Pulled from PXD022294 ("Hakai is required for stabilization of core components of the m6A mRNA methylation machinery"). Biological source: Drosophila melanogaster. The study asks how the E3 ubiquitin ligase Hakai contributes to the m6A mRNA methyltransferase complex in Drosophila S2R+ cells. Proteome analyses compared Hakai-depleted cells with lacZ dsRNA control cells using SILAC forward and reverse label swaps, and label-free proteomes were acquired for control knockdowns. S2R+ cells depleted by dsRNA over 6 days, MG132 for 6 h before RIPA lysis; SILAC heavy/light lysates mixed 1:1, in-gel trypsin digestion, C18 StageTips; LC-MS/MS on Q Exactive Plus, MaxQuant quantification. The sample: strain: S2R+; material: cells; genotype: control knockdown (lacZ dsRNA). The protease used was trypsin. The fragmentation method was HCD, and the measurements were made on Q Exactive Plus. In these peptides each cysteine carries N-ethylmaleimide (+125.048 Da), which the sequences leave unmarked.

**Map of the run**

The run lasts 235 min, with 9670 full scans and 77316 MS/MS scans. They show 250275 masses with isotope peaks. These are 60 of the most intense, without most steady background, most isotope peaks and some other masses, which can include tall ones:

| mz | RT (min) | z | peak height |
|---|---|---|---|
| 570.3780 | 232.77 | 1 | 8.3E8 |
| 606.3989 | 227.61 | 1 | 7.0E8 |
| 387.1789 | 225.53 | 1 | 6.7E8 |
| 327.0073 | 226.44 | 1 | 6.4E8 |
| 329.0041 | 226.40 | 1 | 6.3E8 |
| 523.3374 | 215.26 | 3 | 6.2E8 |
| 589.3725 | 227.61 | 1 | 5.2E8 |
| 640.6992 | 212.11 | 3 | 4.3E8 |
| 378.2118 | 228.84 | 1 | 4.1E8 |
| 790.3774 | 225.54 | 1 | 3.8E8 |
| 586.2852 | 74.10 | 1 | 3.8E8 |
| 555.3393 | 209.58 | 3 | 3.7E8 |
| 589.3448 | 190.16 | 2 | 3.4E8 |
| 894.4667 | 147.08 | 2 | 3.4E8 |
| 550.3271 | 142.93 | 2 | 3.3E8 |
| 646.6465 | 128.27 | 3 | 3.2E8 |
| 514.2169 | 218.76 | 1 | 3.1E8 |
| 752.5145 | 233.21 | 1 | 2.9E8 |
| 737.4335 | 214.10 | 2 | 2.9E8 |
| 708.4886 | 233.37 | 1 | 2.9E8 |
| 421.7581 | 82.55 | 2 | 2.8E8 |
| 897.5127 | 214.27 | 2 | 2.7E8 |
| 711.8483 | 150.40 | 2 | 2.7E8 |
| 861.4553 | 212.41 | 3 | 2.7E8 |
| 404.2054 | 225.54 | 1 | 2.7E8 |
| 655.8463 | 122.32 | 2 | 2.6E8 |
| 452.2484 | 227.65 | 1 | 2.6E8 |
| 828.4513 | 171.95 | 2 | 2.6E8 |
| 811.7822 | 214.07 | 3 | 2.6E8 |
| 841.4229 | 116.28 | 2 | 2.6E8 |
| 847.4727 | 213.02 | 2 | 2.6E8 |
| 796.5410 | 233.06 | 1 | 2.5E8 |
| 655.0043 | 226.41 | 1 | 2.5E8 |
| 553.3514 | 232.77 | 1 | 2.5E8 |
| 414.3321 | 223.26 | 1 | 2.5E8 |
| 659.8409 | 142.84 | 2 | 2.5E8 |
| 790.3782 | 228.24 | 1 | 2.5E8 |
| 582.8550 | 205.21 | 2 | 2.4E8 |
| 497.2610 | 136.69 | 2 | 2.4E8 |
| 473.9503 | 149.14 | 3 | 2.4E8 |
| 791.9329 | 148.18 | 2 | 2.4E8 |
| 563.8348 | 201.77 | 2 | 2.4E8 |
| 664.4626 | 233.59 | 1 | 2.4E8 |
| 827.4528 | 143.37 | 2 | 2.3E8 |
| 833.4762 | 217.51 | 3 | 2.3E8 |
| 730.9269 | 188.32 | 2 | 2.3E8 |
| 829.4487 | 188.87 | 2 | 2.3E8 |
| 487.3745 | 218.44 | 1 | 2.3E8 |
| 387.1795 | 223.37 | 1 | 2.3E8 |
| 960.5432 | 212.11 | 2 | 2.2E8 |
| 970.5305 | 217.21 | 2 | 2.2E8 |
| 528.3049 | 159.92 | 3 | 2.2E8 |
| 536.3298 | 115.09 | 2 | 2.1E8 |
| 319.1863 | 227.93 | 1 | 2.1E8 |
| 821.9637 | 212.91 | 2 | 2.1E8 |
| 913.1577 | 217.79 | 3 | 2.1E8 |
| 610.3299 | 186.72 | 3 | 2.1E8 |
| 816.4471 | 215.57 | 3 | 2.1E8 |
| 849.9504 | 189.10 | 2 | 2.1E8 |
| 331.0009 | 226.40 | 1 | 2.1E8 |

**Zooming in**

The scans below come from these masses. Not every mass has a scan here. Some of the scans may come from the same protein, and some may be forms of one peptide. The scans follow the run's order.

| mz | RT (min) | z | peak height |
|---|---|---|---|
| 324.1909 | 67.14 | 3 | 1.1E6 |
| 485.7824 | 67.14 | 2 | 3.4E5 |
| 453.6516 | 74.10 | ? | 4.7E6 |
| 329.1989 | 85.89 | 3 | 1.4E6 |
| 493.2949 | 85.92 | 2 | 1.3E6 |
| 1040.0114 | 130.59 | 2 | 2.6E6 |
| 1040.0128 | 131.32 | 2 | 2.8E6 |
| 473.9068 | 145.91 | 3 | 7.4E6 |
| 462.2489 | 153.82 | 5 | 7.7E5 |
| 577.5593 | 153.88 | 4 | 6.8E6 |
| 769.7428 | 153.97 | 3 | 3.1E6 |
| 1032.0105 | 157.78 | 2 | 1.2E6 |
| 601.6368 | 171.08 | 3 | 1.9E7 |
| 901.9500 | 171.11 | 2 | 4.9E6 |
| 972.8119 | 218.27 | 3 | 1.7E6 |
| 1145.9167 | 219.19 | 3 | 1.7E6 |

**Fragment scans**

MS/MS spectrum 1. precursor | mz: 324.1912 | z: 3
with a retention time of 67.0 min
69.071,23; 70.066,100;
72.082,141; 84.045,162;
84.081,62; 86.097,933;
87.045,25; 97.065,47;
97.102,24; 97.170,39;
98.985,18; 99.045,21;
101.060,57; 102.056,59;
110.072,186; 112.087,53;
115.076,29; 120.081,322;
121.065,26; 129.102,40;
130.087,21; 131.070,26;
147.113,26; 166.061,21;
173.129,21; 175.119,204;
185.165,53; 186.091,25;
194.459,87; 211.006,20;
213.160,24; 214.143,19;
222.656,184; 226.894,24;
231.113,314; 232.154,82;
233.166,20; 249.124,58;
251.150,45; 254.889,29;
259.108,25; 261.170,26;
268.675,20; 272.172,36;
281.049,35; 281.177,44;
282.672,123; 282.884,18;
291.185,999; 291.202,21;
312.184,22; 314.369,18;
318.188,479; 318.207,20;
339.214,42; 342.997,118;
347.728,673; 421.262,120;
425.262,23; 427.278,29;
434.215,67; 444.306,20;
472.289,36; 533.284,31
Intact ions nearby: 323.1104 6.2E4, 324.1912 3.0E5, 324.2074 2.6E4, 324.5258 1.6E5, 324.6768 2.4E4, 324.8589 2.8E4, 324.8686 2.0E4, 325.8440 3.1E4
Fragment assignments:
imm. E-H2O 84.045
imm. L/I 86.097
a1 102.056
imm. H 110.072
imm. R-NH3 112.087
imm. F 120.081
y1 175.119
y4^3+ 194.459
y3-NH3^2+ 214.143
y3^2+ 222.656
y5^3+ 232.154
a2 249.124
internal LH 251.150
b2-H2O 259.108
y6^3+ 281.177
y4-NH3^2+ 282.672
y4^2+ 291.185
p-H2O^3+ 318.188
y5-NH3^2+ 339.214
y5^2+ 347.728
y6^2+ 421.262
y3-NH3 427.278
y3 444.306
Candidate sequences: {"EFLHLRR": 0.85}

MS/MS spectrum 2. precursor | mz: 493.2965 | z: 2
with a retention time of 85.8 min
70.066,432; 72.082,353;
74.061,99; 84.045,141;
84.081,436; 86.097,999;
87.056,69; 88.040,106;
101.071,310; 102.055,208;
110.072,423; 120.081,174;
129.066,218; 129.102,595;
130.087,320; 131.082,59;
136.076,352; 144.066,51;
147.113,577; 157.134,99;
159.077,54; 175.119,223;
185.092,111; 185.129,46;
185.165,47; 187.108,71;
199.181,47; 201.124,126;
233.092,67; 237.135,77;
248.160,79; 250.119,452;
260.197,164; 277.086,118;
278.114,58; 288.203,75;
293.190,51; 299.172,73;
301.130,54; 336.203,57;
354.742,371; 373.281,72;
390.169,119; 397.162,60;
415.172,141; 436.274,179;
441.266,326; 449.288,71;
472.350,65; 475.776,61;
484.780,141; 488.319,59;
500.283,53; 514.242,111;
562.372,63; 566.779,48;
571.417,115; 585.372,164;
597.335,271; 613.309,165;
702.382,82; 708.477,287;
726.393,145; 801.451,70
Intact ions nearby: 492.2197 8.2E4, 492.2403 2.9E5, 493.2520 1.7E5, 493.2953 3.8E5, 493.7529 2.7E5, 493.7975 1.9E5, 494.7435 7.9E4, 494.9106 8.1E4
Fragment assignments:
imm. V 72.082
imm. K-NH3 84.081
imm. L/I 86.097
a1 87.056
imm. H 110.072
y1-H2O 129.102
y1-NH3 130.087
imm. Y 136.076
y1 147.113
internal HV 237.135
a2 250.119
y2 260.197
b2 278.114
internal YH 301.130
internal HVV 336.203
y6^2+ 354.742
y3 373.281
b3-H2O 397.162
b3 415.172
y7^2+ 436.274
internal HVVI 449.288
y4 472.350
p-NH3^2+ 484.780
b4 514.242
y5 571.417
b5 613.309
y6 708.477
b6 726.393
Candidate sequences: {"NYHVVILK": 0.99}

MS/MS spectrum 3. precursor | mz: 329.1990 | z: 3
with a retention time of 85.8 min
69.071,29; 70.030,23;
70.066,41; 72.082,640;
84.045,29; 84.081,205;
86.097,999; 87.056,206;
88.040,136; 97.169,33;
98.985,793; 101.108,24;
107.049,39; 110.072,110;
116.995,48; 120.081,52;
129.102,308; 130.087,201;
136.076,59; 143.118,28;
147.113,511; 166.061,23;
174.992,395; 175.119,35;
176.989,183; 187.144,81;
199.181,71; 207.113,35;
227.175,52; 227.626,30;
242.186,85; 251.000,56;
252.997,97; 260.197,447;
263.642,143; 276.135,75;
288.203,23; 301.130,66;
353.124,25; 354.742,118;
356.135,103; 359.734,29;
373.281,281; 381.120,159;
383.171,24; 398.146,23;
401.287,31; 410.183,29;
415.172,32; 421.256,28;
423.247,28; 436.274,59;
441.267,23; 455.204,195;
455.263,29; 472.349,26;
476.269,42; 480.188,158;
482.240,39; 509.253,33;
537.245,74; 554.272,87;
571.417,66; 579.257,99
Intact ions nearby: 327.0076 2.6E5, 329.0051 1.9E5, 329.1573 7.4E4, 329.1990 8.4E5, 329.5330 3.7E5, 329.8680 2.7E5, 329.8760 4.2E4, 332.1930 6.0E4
Same neutral mass as scan 2, at another charge and at about the same time. The peaks in common include scan 2's b3, y1, y2, y3, y4, y5, y6^2+ and y7^2+.
Fragment assignments:
imm. V 72.082
imm. K-NH3 84.081
imm. L/I 86.097
a1 87.056
imm. K 101.108
imm. H 110.072
y1-H2O 129.102
y1-NH3 130.087
imm. Y 136.076
y1 147.113
y3^2+ 187.144
internal IL-CO 199.181
internal IL 227.175
y2-H2O 242.186
y2 260.197
internal YH 301.130
y6^2+ 354.742
y3 373.281
b3-NH3 398.146
b3 415.172
y7^2+ 436.274
y4 472.349
y5 571.417
Candidate sequences: {"NYHVVILK": 0.99}

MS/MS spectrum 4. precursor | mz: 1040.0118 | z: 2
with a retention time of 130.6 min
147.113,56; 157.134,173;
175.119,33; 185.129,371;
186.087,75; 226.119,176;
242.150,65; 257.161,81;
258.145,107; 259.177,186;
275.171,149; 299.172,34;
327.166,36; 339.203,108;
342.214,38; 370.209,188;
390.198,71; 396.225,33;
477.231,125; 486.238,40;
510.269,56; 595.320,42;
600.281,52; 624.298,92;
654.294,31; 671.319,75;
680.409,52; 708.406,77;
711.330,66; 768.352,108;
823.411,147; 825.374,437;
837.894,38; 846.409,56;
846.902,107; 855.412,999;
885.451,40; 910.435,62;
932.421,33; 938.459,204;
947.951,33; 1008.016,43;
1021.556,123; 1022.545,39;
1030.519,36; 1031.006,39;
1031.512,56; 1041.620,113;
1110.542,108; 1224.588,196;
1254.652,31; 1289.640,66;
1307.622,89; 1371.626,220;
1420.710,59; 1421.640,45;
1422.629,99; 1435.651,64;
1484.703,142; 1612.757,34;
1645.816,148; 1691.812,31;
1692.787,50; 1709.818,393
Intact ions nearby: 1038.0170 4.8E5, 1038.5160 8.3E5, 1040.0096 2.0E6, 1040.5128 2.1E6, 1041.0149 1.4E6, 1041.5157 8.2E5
Fragment assignments:
y1 147.113
a2 157.134
b2 185.129
internal GQ 186.087
internal QP 226.119
b3 242.150
y2-H2O 257.161
y2-NH3 258.145
y2 275.171
internal LGQ 299.172
internal PQL 339.203
a4 342.214
b4 370.209
y3 390.198
internal LGQP 396.225
y4 477.231
internal PQLM[+15.9949] 486.238
b6 595.320
internal PQLM[+15.9949]N 600.281
y5 624.298
internal PQLM[+15.9949]NA 671.319
a7 680.409
b7 708.406
y6 711.330
y7 768.352
y16-CH4SO^2+ 823.411
y8 825.374
y16-H2O^2+ 846.409
y16-NH3^2+ 846.902
y16^2+ 855.412
y17-H2O^2+ 910.435
y9 938.459
y18^2+ 947.951
p-CH4SO^2+ 1008.016
p-H2O^2+ 1031.006
p-H2O^2+ 13C 1031.512
y11 1110.542
y12 1224.588
b12 1254.652
y13-CH4SO 1307.622
y13 1371.626
y14-CH4SO 1420.710
y14 1484.703
y15 1612.757
y16-CH4SO 1645.816
y16-H2O 1691.812
y16-NH3 1692.787
y16 1709.818
Candidate sequences: {"ALGQPQLM[+15.9949]NATLGGSFSDQK": 0.99}

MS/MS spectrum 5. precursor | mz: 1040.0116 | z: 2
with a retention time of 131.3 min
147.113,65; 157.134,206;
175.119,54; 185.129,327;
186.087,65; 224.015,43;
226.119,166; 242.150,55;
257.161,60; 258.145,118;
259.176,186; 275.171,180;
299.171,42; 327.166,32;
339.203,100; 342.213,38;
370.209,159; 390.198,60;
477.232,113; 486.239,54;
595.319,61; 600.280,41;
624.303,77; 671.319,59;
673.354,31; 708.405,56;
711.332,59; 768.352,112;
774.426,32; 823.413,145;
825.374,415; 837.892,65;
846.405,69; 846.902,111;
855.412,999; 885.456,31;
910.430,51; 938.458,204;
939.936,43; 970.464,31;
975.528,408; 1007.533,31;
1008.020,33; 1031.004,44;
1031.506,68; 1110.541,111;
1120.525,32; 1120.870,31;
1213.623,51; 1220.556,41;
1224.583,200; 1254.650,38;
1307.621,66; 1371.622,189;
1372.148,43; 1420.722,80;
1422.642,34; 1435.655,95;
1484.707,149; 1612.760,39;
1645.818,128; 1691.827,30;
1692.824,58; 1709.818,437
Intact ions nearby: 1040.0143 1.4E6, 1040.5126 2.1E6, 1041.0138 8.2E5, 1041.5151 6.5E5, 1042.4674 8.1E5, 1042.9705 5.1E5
The same precursor as scan 4. Shared peaks include scan 4's y9, y11, y12, y13, y14, y15, y16 and y16^2+.
Fragment assignments:
y1 147.113
a2 157.134
b2 185.129
internal GQ 186.087
internal QP 226.119
b3 242.150
y2-H2O 257.161
y2-NH3 258.145
y2 275.171
internal LGQ 299.171
internal PQL 339.203
a4 342.213
b4 370.209
y3 390.198
y4 477.232
internal PQLM[+15.9949] 486.239
b6 595.319
internal PQLM[+15.9949]N 600.280
y5 624.303
internal PQLM[+15.9949]NA 671.319
b7 708.405
y6 711.332
y7 768.352
y16-CH4SO^2+ 823.413
y8 825.374
y16-H2O^2+ 846.405
y16-NH3^2+ 846.902
y16^2+ 855.412
y17-H2O^2+ 910.430
y9 938.458
p-CH4SO^2+ 1008.020
p-H2O^2+ 1031.004
p-NH3^2+ 1031.506
y11 1110.541
y12 1224.583
b12 1254.650
y13-CH4SO 1307.621
y13 1371.622
y14 1484.707
y15 1612.760
y16-CH4SO 1645.818
y16 1709.818
Candidate sequences: {"ALGQPQLM[+15.9949]NATLGGSFSDQK": 0.99}

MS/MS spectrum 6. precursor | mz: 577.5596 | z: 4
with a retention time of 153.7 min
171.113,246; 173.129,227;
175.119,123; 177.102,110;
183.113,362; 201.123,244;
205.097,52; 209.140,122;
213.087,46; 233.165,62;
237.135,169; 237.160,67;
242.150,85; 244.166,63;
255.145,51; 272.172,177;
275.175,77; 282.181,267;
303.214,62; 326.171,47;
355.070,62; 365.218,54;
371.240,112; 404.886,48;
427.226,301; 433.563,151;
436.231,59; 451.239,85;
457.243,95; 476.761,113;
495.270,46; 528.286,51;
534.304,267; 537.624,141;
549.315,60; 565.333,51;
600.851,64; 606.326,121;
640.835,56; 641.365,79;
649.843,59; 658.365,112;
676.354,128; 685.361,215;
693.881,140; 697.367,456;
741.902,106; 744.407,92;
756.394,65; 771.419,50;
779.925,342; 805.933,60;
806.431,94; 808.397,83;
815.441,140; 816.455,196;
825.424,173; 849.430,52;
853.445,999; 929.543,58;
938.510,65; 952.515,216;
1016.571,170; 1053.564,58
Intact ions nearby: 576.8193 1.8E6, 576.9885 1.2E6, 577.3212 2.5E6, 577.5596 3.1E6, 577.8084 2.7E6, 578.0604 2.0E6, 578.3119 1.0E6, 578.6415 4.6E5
Fragment assignments:
y1 175.119
a2 209.140
b2 237.135
y2-NH3 255.145
y2 272.172
y3 371.240
b12^3+ 433.563
b4 436.231
b13^3+ 457.243
y4 534.304
b15^3+ 537.624
b5 549.315
b11^2+ 606.326
b12-H2O^2+ 640.835
b12^2+ 649.843
b13-H2O^2+ 676.354
b13^2+ 685.361
y5 697.367
b14^2+ 741.902
b15^2+ 805.933
y14^2+ 806.431
y6-NH3 808.397
y6 825.424
y7 938.510
Candidate sequences: {"HVQAIFAHLGHSALQYYVPR": 0.99}
Probably mixed in: VAATADALSLGDLVEKR/3 at m/z 576.99, with b2 171.113, b3 242.150, y2 303.214, y7 816.455, y8 929.543, y9 1016.571

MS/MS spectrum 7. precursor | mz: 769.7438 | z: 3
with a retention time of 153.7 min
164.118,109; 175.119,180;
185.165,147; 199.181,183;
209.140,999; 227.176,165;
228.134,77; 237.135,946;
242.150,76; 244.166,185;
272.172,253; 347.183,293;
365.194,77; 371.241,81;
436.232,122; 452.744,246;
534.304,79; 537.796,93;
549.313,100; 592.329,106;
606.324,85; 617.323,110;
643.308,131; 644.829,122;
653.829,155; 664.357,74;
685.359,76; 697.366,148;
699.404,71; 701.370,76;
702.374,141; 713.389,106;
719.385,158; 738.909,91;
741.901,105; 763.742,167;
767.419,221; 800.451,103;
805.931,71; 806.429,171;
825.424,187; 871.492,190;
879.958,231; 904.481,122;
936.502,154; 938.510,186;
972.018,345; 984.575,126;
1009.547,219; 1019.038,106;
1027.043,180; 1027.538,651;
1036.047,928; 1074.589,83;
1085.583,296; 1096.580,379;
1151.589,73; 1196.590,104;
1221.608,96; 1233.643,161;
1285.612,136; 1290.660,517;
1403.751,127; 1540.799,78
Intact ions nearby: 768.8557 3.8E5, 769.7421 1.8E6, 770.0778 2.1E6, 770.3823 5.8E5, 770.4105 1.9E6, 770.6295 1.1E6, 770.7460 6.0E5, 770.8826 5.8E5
The same neutral mass as scan 6, at another charge and at about the same time. Recurring here: scan 6's y1, y2, y3, y4, y5, y6, y7 and y14^2+.
Fragment assignments:
y1 175.119
a2 209.140
internal VQ 228.134
b2 237.135
internal LQ 242.150
y2 272.172
b3-H2O 347.183
b3 365.194
y3 371.241
b4 436.232
b8^2+ 452.744
y4 534.304
b10^2+ 537.796
b5 549.313
b11^2+ 606.324
y10^2+ 617.323
b13^2+ 685.359
y5 697.366
y12^2+ 702.374
b14^2+ 741.901
p-H2O^3+ 763.742
b7 767.419
b15^2+ 805.931
y14^2+ 806.429
y6 825.424
y15^2+ 879.958
b8 904.481
y16^2+ 936.502
y7 938.510
y17^2+ 972.018
y8 1009.547
y18-H2O^2+ 1027.043
y18-NH3^2+ 1027.538
y18^2+ 1036.047
b10 1074.589
y19^2+ 1085.583
y9 1096.580
y10 1233.643
y11 1290.660
y12 1403.751
y13 1540.799
Candidate sequences: {"HVQAIFAHLGHSALQYYVPR": 0.99}

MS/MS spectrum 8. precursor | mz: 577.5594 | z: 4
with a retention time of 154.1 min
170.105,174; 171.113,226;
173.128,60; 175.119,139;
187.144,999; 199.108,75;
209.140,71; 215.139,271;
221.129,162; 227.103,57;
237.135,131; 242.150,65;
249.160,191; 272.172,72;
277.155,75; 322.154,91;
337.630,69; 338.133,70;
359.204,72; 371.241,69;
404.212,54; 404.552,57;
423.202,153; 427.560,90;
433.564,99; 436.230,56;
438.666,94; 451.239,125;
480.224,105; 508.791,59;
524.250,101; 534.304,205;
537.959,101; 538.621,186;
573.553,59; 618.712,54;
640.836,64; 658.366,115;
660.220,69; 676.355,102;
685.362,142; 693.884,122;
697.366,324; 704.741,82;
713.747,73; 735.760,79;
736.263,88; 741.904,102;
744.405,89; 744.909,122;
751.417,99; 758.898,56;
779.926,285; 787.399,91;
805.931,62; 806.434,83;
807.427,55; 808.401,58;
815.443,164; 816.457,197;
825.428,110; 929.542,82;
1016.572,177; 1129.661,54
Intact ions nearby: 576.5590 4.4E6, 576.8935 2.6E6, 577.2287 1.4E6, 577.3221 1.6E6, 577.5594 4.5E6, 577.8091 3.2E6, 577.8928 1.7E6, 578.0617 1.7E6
Same precursor as scan 6 and at about the same time. Shared peaks include scan 6's b14^2+, b15^2+, y1, y2, y3, y4, y5 and y6.
Fragment assignments:
y1 175.119
a2 209.140
b2 237.135
y2 272.172
y3 371.241
b11^3+ 404.552
b12^3+ 433.564
b4 436.230
y4 534.304
b12-H2O^2+ 640.836
b13-H2O^2+ 676.355
b13^2+ 685.362
y5 697.366
b14^2+ 741.904
b15^2+ 805.931
b15^2+ 13C 806.434
y6-NH3 808.401
y6 825.428
Candidate sequences: {"HVQAIFAHLGHSALQYYVPR": 0.99}
Probably mixed in: VAATADALSLGDLVEKR/3 at m/z 576.99, with b2 171.113, b3 242.150, y7 816.457, y8 929.542, y9 1016.572, y10 1129.661

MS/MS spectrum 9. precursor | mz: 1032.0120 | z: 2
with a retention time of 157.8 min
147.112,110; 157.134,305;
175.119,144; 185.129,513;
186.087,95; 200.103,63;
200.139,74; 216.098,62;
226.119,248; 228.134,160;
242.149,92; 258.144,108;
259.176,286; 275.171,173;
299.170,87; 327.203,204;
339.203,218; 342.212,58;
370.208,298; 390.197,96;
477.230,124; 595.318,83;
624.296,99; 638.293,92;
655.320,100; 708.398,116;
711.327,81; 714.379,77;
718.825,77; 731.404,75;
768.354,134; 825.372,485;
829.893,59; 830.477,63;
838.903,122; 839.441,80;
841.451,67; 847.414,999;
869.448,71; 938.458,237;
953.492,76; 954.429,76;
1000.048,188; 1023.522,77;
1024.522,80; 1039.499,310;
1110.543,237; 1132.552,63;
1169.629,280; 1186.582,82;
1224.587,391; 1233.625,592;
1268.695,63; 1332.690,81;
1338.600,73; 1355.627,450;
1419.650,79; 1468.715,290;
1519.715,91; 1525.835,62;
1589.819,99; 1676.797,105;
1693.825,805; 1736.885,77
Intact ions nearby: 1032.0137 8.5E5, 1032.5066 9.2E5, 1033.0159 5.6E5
Compared with scan 5, this peptide measures about 16.00 Da lighter. Recurring here: that scan's y4, y5, y6, y7, y8, y9, y11 and y12. Moved by the same mass, divided by the ion's charge: scan 5's y13 to 1355.627, y14 to 1468.715, y16 to 1693.825, y16^2+ to 847.414.
Fragment assignments:
y1 147.112
a2 157.134
b2 185.129
internal GQ 186.087
internal QP 226.119
internal LGG 228.134
b3 242.149
y2-NH3 258.144
y2 275.171
internal LGQ 299.170
internal PQL 339.203
a4 342.212
b4 370.208
y3 390.197
y4 477.230
b6 595.318
y5 624.296
internal PQLMNA 655.320
b7 708.398
y6 711.327
y7 768.354
y8 825.372
y16-NH3^2+ 838.903
b8 839.441
y16^2+ 847.414
y9 938.458
b9 953.492
b10 1024.522
y10 1039.499
y11 1110.543
y12 1224.587
y13-NH3 1338.600
y13 1355.627
y14 1468.715
y16-NH3 1676.797
y16 1693.825
Candidate sequences: {"ALGQPQLMNATLGGSFSDQK": 0.99}

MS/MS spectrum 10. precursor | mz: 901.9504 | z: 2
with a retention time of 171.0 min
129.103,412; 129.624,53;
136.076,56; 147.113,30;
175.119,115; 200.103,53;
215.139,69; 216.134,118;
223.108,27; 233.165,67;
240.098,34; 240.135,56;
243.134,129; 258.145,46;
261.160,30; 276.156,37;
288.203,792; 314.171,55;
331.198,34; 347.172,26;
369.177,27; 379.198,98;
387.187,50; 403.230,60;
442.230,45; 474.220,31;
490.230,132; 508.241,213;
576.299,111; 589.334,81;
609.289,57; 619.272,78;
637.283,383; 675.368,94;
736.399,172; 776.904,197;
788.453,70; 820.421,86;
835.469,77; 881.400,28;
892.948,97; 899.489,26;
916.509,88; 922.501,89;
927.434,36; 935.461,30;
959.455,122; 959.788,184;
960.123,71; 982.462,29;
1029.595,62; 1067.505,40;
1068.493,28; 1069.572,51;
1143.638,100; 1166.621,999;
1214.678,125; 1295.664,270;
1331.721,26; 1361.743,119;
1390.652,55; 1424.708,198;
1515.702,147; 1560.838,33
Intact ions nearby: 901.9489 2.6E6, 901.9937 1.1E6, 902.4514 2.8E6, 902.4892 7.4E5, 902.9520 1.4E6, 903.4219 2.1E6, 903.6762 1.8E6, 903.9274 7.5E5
Fragment assignments:
imm. Y 136.076
y1 175.119
internal SK 216.134
a2 223.108
internal KE-H2O 240.135
internal KE 258.145
y2 288.203
internal KEE-H2O 369.177
b3 379.198
internal KEE 387.187
y3 403.230
internal SKEE 474.220
b4-H2O 490.230
b4 508.241
y5 589.334
a5 609.289
b5-H2O 619.272
b5 637.283
y6 736.399
y13^2+ 776.904
y14^2+ 820.421
y7 835.469
b7 881.400
p-H2O^2+ 892.948
y8 922.501
b9 1067.505
y9 1069.572
y10 1166.621
y11 1295.664
y12 1424.708
b13 1515.702
Candidate sequences: {"YSKEEPFSVFSVDIR": 0.99}
Probably mixed in: LEAQFANLQIVSNVEK/2 at m/z 901.99, with y1 147.113, b2 243.134, y2 276.156, b3 314.171, b4 442.230, y5 576.299, y6 675.368, y7 788.453, y8 916.509, y9 1029.595, y10 1143.638, y11 1214.678, y12 1361.743, y14 1560.838

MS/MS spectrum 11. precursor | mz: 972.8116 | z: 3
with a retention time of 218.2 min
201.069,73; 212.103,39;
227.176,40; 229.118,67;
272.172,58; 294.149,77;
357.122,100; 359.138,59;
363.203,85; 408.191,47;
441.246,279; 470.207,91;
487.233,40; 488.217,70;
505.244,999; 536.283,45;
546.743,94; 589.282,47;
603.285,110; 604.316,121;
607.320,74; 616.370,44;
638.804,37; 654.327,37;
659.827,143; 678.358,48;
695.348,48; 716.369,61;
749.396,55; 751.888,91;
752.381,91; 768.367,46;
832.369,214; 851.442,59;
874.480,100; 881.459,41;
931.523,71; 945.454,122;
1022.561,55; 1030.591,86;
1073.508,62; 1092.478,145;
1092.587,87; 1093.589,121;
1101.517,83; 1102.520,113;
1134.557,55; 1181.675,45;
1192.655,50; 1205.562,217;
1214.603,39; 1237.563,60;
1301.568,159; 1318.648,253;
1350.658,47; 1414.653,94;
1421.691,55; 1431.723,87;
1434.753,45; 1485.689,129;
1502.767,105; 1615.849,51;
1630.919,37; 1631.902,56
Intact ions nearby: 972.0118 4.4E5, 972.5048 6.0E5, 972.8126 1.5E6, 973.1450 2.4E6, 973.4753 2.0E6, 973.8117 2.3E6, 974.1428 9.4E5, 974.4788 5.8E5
Fragment assignments:
b4^2+ 212.103
internal LL 227.176
internal DL 229.118
y2 294.149
internal CQ 357.122
internal PNM[+15.9949] 359.138
y3 408.191
y4-CH4SO 441.246
internal LCQ 470.207
y4-H2O 487.233
y4-NH3 488.217
y4 505.244
b5 536.283
b10^2+ 546.743
b11^2+ 603.285
y5 604.316
b6 607.320
b12^2+ 659.827
b7 678.358
b13^2+ 716.369
b8 749.396
b14^2+ 751.888
y6-CH4SO 768.367
y6 832.369
y7-CH4SO 881.459
y7 945.454
y8 1073.508
b10 1092.478
b11 1205.562
y9-CH4SO 1237.563
y9 1301.568
b12 1318.648
y10-CH4SO 1350.658
y10 1414.653
y11-CH4SO 1421.691
b13 1431.723
y11 1485.689
b14 1502.767
b15 1615.849
Candidate sequences: {"SPHTIAAACDLLIALCQLCVPNM[+15.9949]K": 0.99}

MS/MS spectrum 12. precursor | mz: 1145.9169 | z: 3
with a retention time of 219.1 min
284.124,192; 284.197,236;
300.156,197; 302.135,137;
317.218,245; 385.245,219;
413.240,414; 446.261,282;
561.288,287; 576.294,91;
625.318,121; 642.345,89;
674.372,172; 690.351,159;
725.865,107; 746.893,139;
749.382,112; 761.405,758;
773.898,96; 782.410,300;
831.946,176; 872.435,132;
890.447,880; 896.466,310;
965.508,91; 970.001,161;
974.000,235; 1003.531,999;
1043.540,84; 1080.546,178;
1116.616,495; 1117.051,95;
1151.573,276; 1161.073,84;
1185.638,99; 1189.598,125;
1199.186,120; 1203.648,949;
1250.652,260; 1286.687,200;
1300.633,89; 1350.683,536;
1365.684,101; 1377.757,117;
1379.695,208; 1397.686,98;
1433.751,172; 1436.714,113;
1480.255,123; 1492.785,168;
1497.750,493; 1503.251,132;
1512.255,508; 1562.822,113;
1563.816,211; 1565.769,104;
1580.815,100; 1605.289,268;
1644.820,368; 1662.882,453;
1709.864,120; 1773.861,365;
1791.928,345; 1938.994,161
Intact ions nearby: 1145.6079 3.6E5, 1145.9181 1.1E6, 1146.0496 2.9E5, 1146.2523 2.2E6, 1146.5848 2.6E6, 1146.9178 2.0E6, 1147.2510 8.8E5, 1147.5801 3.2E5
Fragment assignments:
internal GEP 284.124
b3 284.197
internal LGE 300.156
y3 317.218
a4 385.245
b4 413.240
y4 446.261
y5 561.288
y6 674.372
b13^2+ 746.893
y13^2+ 749.382
y7 761.405
b14-NH3^2+ 773.898
b14^2+ 782.410
b15^2+ 831.946
y8-H2O 872.435
y8 890.447
b16^2+ 896.466
b17^2+ 970.001
y9 1003.531
b18^2+ 1043.540
y10 1116.616
b19^2+ 1117.051
b20-H2O^2+ 1151.573
y11-H2O 1185.638
y11 1203.648
y12-CH4SO 1286.687
y22^2+ 1300.633
y12 1350.683
b12 1377.757
y13-CH4SO 1433.751
y26-CH4SO^2+ 1480.255
b13 1492.785
y13 1497.750
y26-H2O^2+ 1503.251
y26^2+ 1512.255
b14 1563.816
y14-CH4SO 1580.815
y28^2+ 1605.289
y14 1644.820
b15 1662.882
y15-CH4SO 1709.864
y15 1773.861
b16 1791.928
b17 1938.994
Candidate sequences: {"LLGEPVNLREQQDAVEFFM[+15.9949]SLLESLDEGLK": 0.99}

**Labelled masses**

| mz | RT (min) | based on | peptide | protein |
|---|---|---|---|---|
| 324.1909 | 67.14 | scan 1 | EFLHLRR | faf |
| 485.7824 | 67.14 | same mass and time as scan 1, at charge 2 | EFLHLRR | faf |
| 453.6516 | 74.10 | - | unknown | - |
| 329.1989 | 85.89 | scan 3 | NYHVVILK | faf |
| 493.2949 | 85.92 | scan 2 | NYHVVILK | faf |
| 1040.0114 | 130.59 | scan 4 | ALGQPQLM[+15.9949]NATLGGSFSDQK | faf |
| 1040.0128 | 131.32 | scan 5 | ALGQPQLM[+15.9949]NATLGGSFSDQK | faf |
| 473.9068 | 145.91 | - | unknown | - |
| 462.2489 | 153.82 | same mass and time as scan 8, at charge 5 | HVQAIFAHLGHSALQYYVPR | faf |
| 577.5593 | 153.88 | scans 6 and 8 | HVQAIFAHLGHSALQYYVPR | faf |
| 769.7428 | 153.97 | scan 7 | HVQAIFAHLGHSALQYYVPR | faf |
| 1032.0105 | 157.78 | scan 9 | ALGQPQLMNATLGGSFSDQK | faf |
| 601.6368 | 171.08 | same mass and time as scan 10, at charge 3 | YSKEEPFSVFSVDIR | faf |
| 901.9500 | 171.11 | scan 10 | YSKEEPFSVFSVDIR | faf |
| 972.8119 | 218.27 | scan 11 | SPHTIAAACDLLIALCQLCVPNM[+15.9949]K | faf |
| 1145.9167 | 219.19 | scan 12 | LLGEPVNLREQQDAVEFFM[+15.9949]SLLESLDEGLK | faf |

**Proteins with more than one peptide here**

- Scans 1, 2, 3, 4, 5, 6, 7, 8, 9, 10, 11 and 12: 7 peptides of Probable ubiquitin carboxyl-terminal hydrolase FAF (faf, P55824). These scans cover residues 1588-1594, 1610-1633, 1753-1780, 1788-1837 and 1846-1860 of its 2778 residues.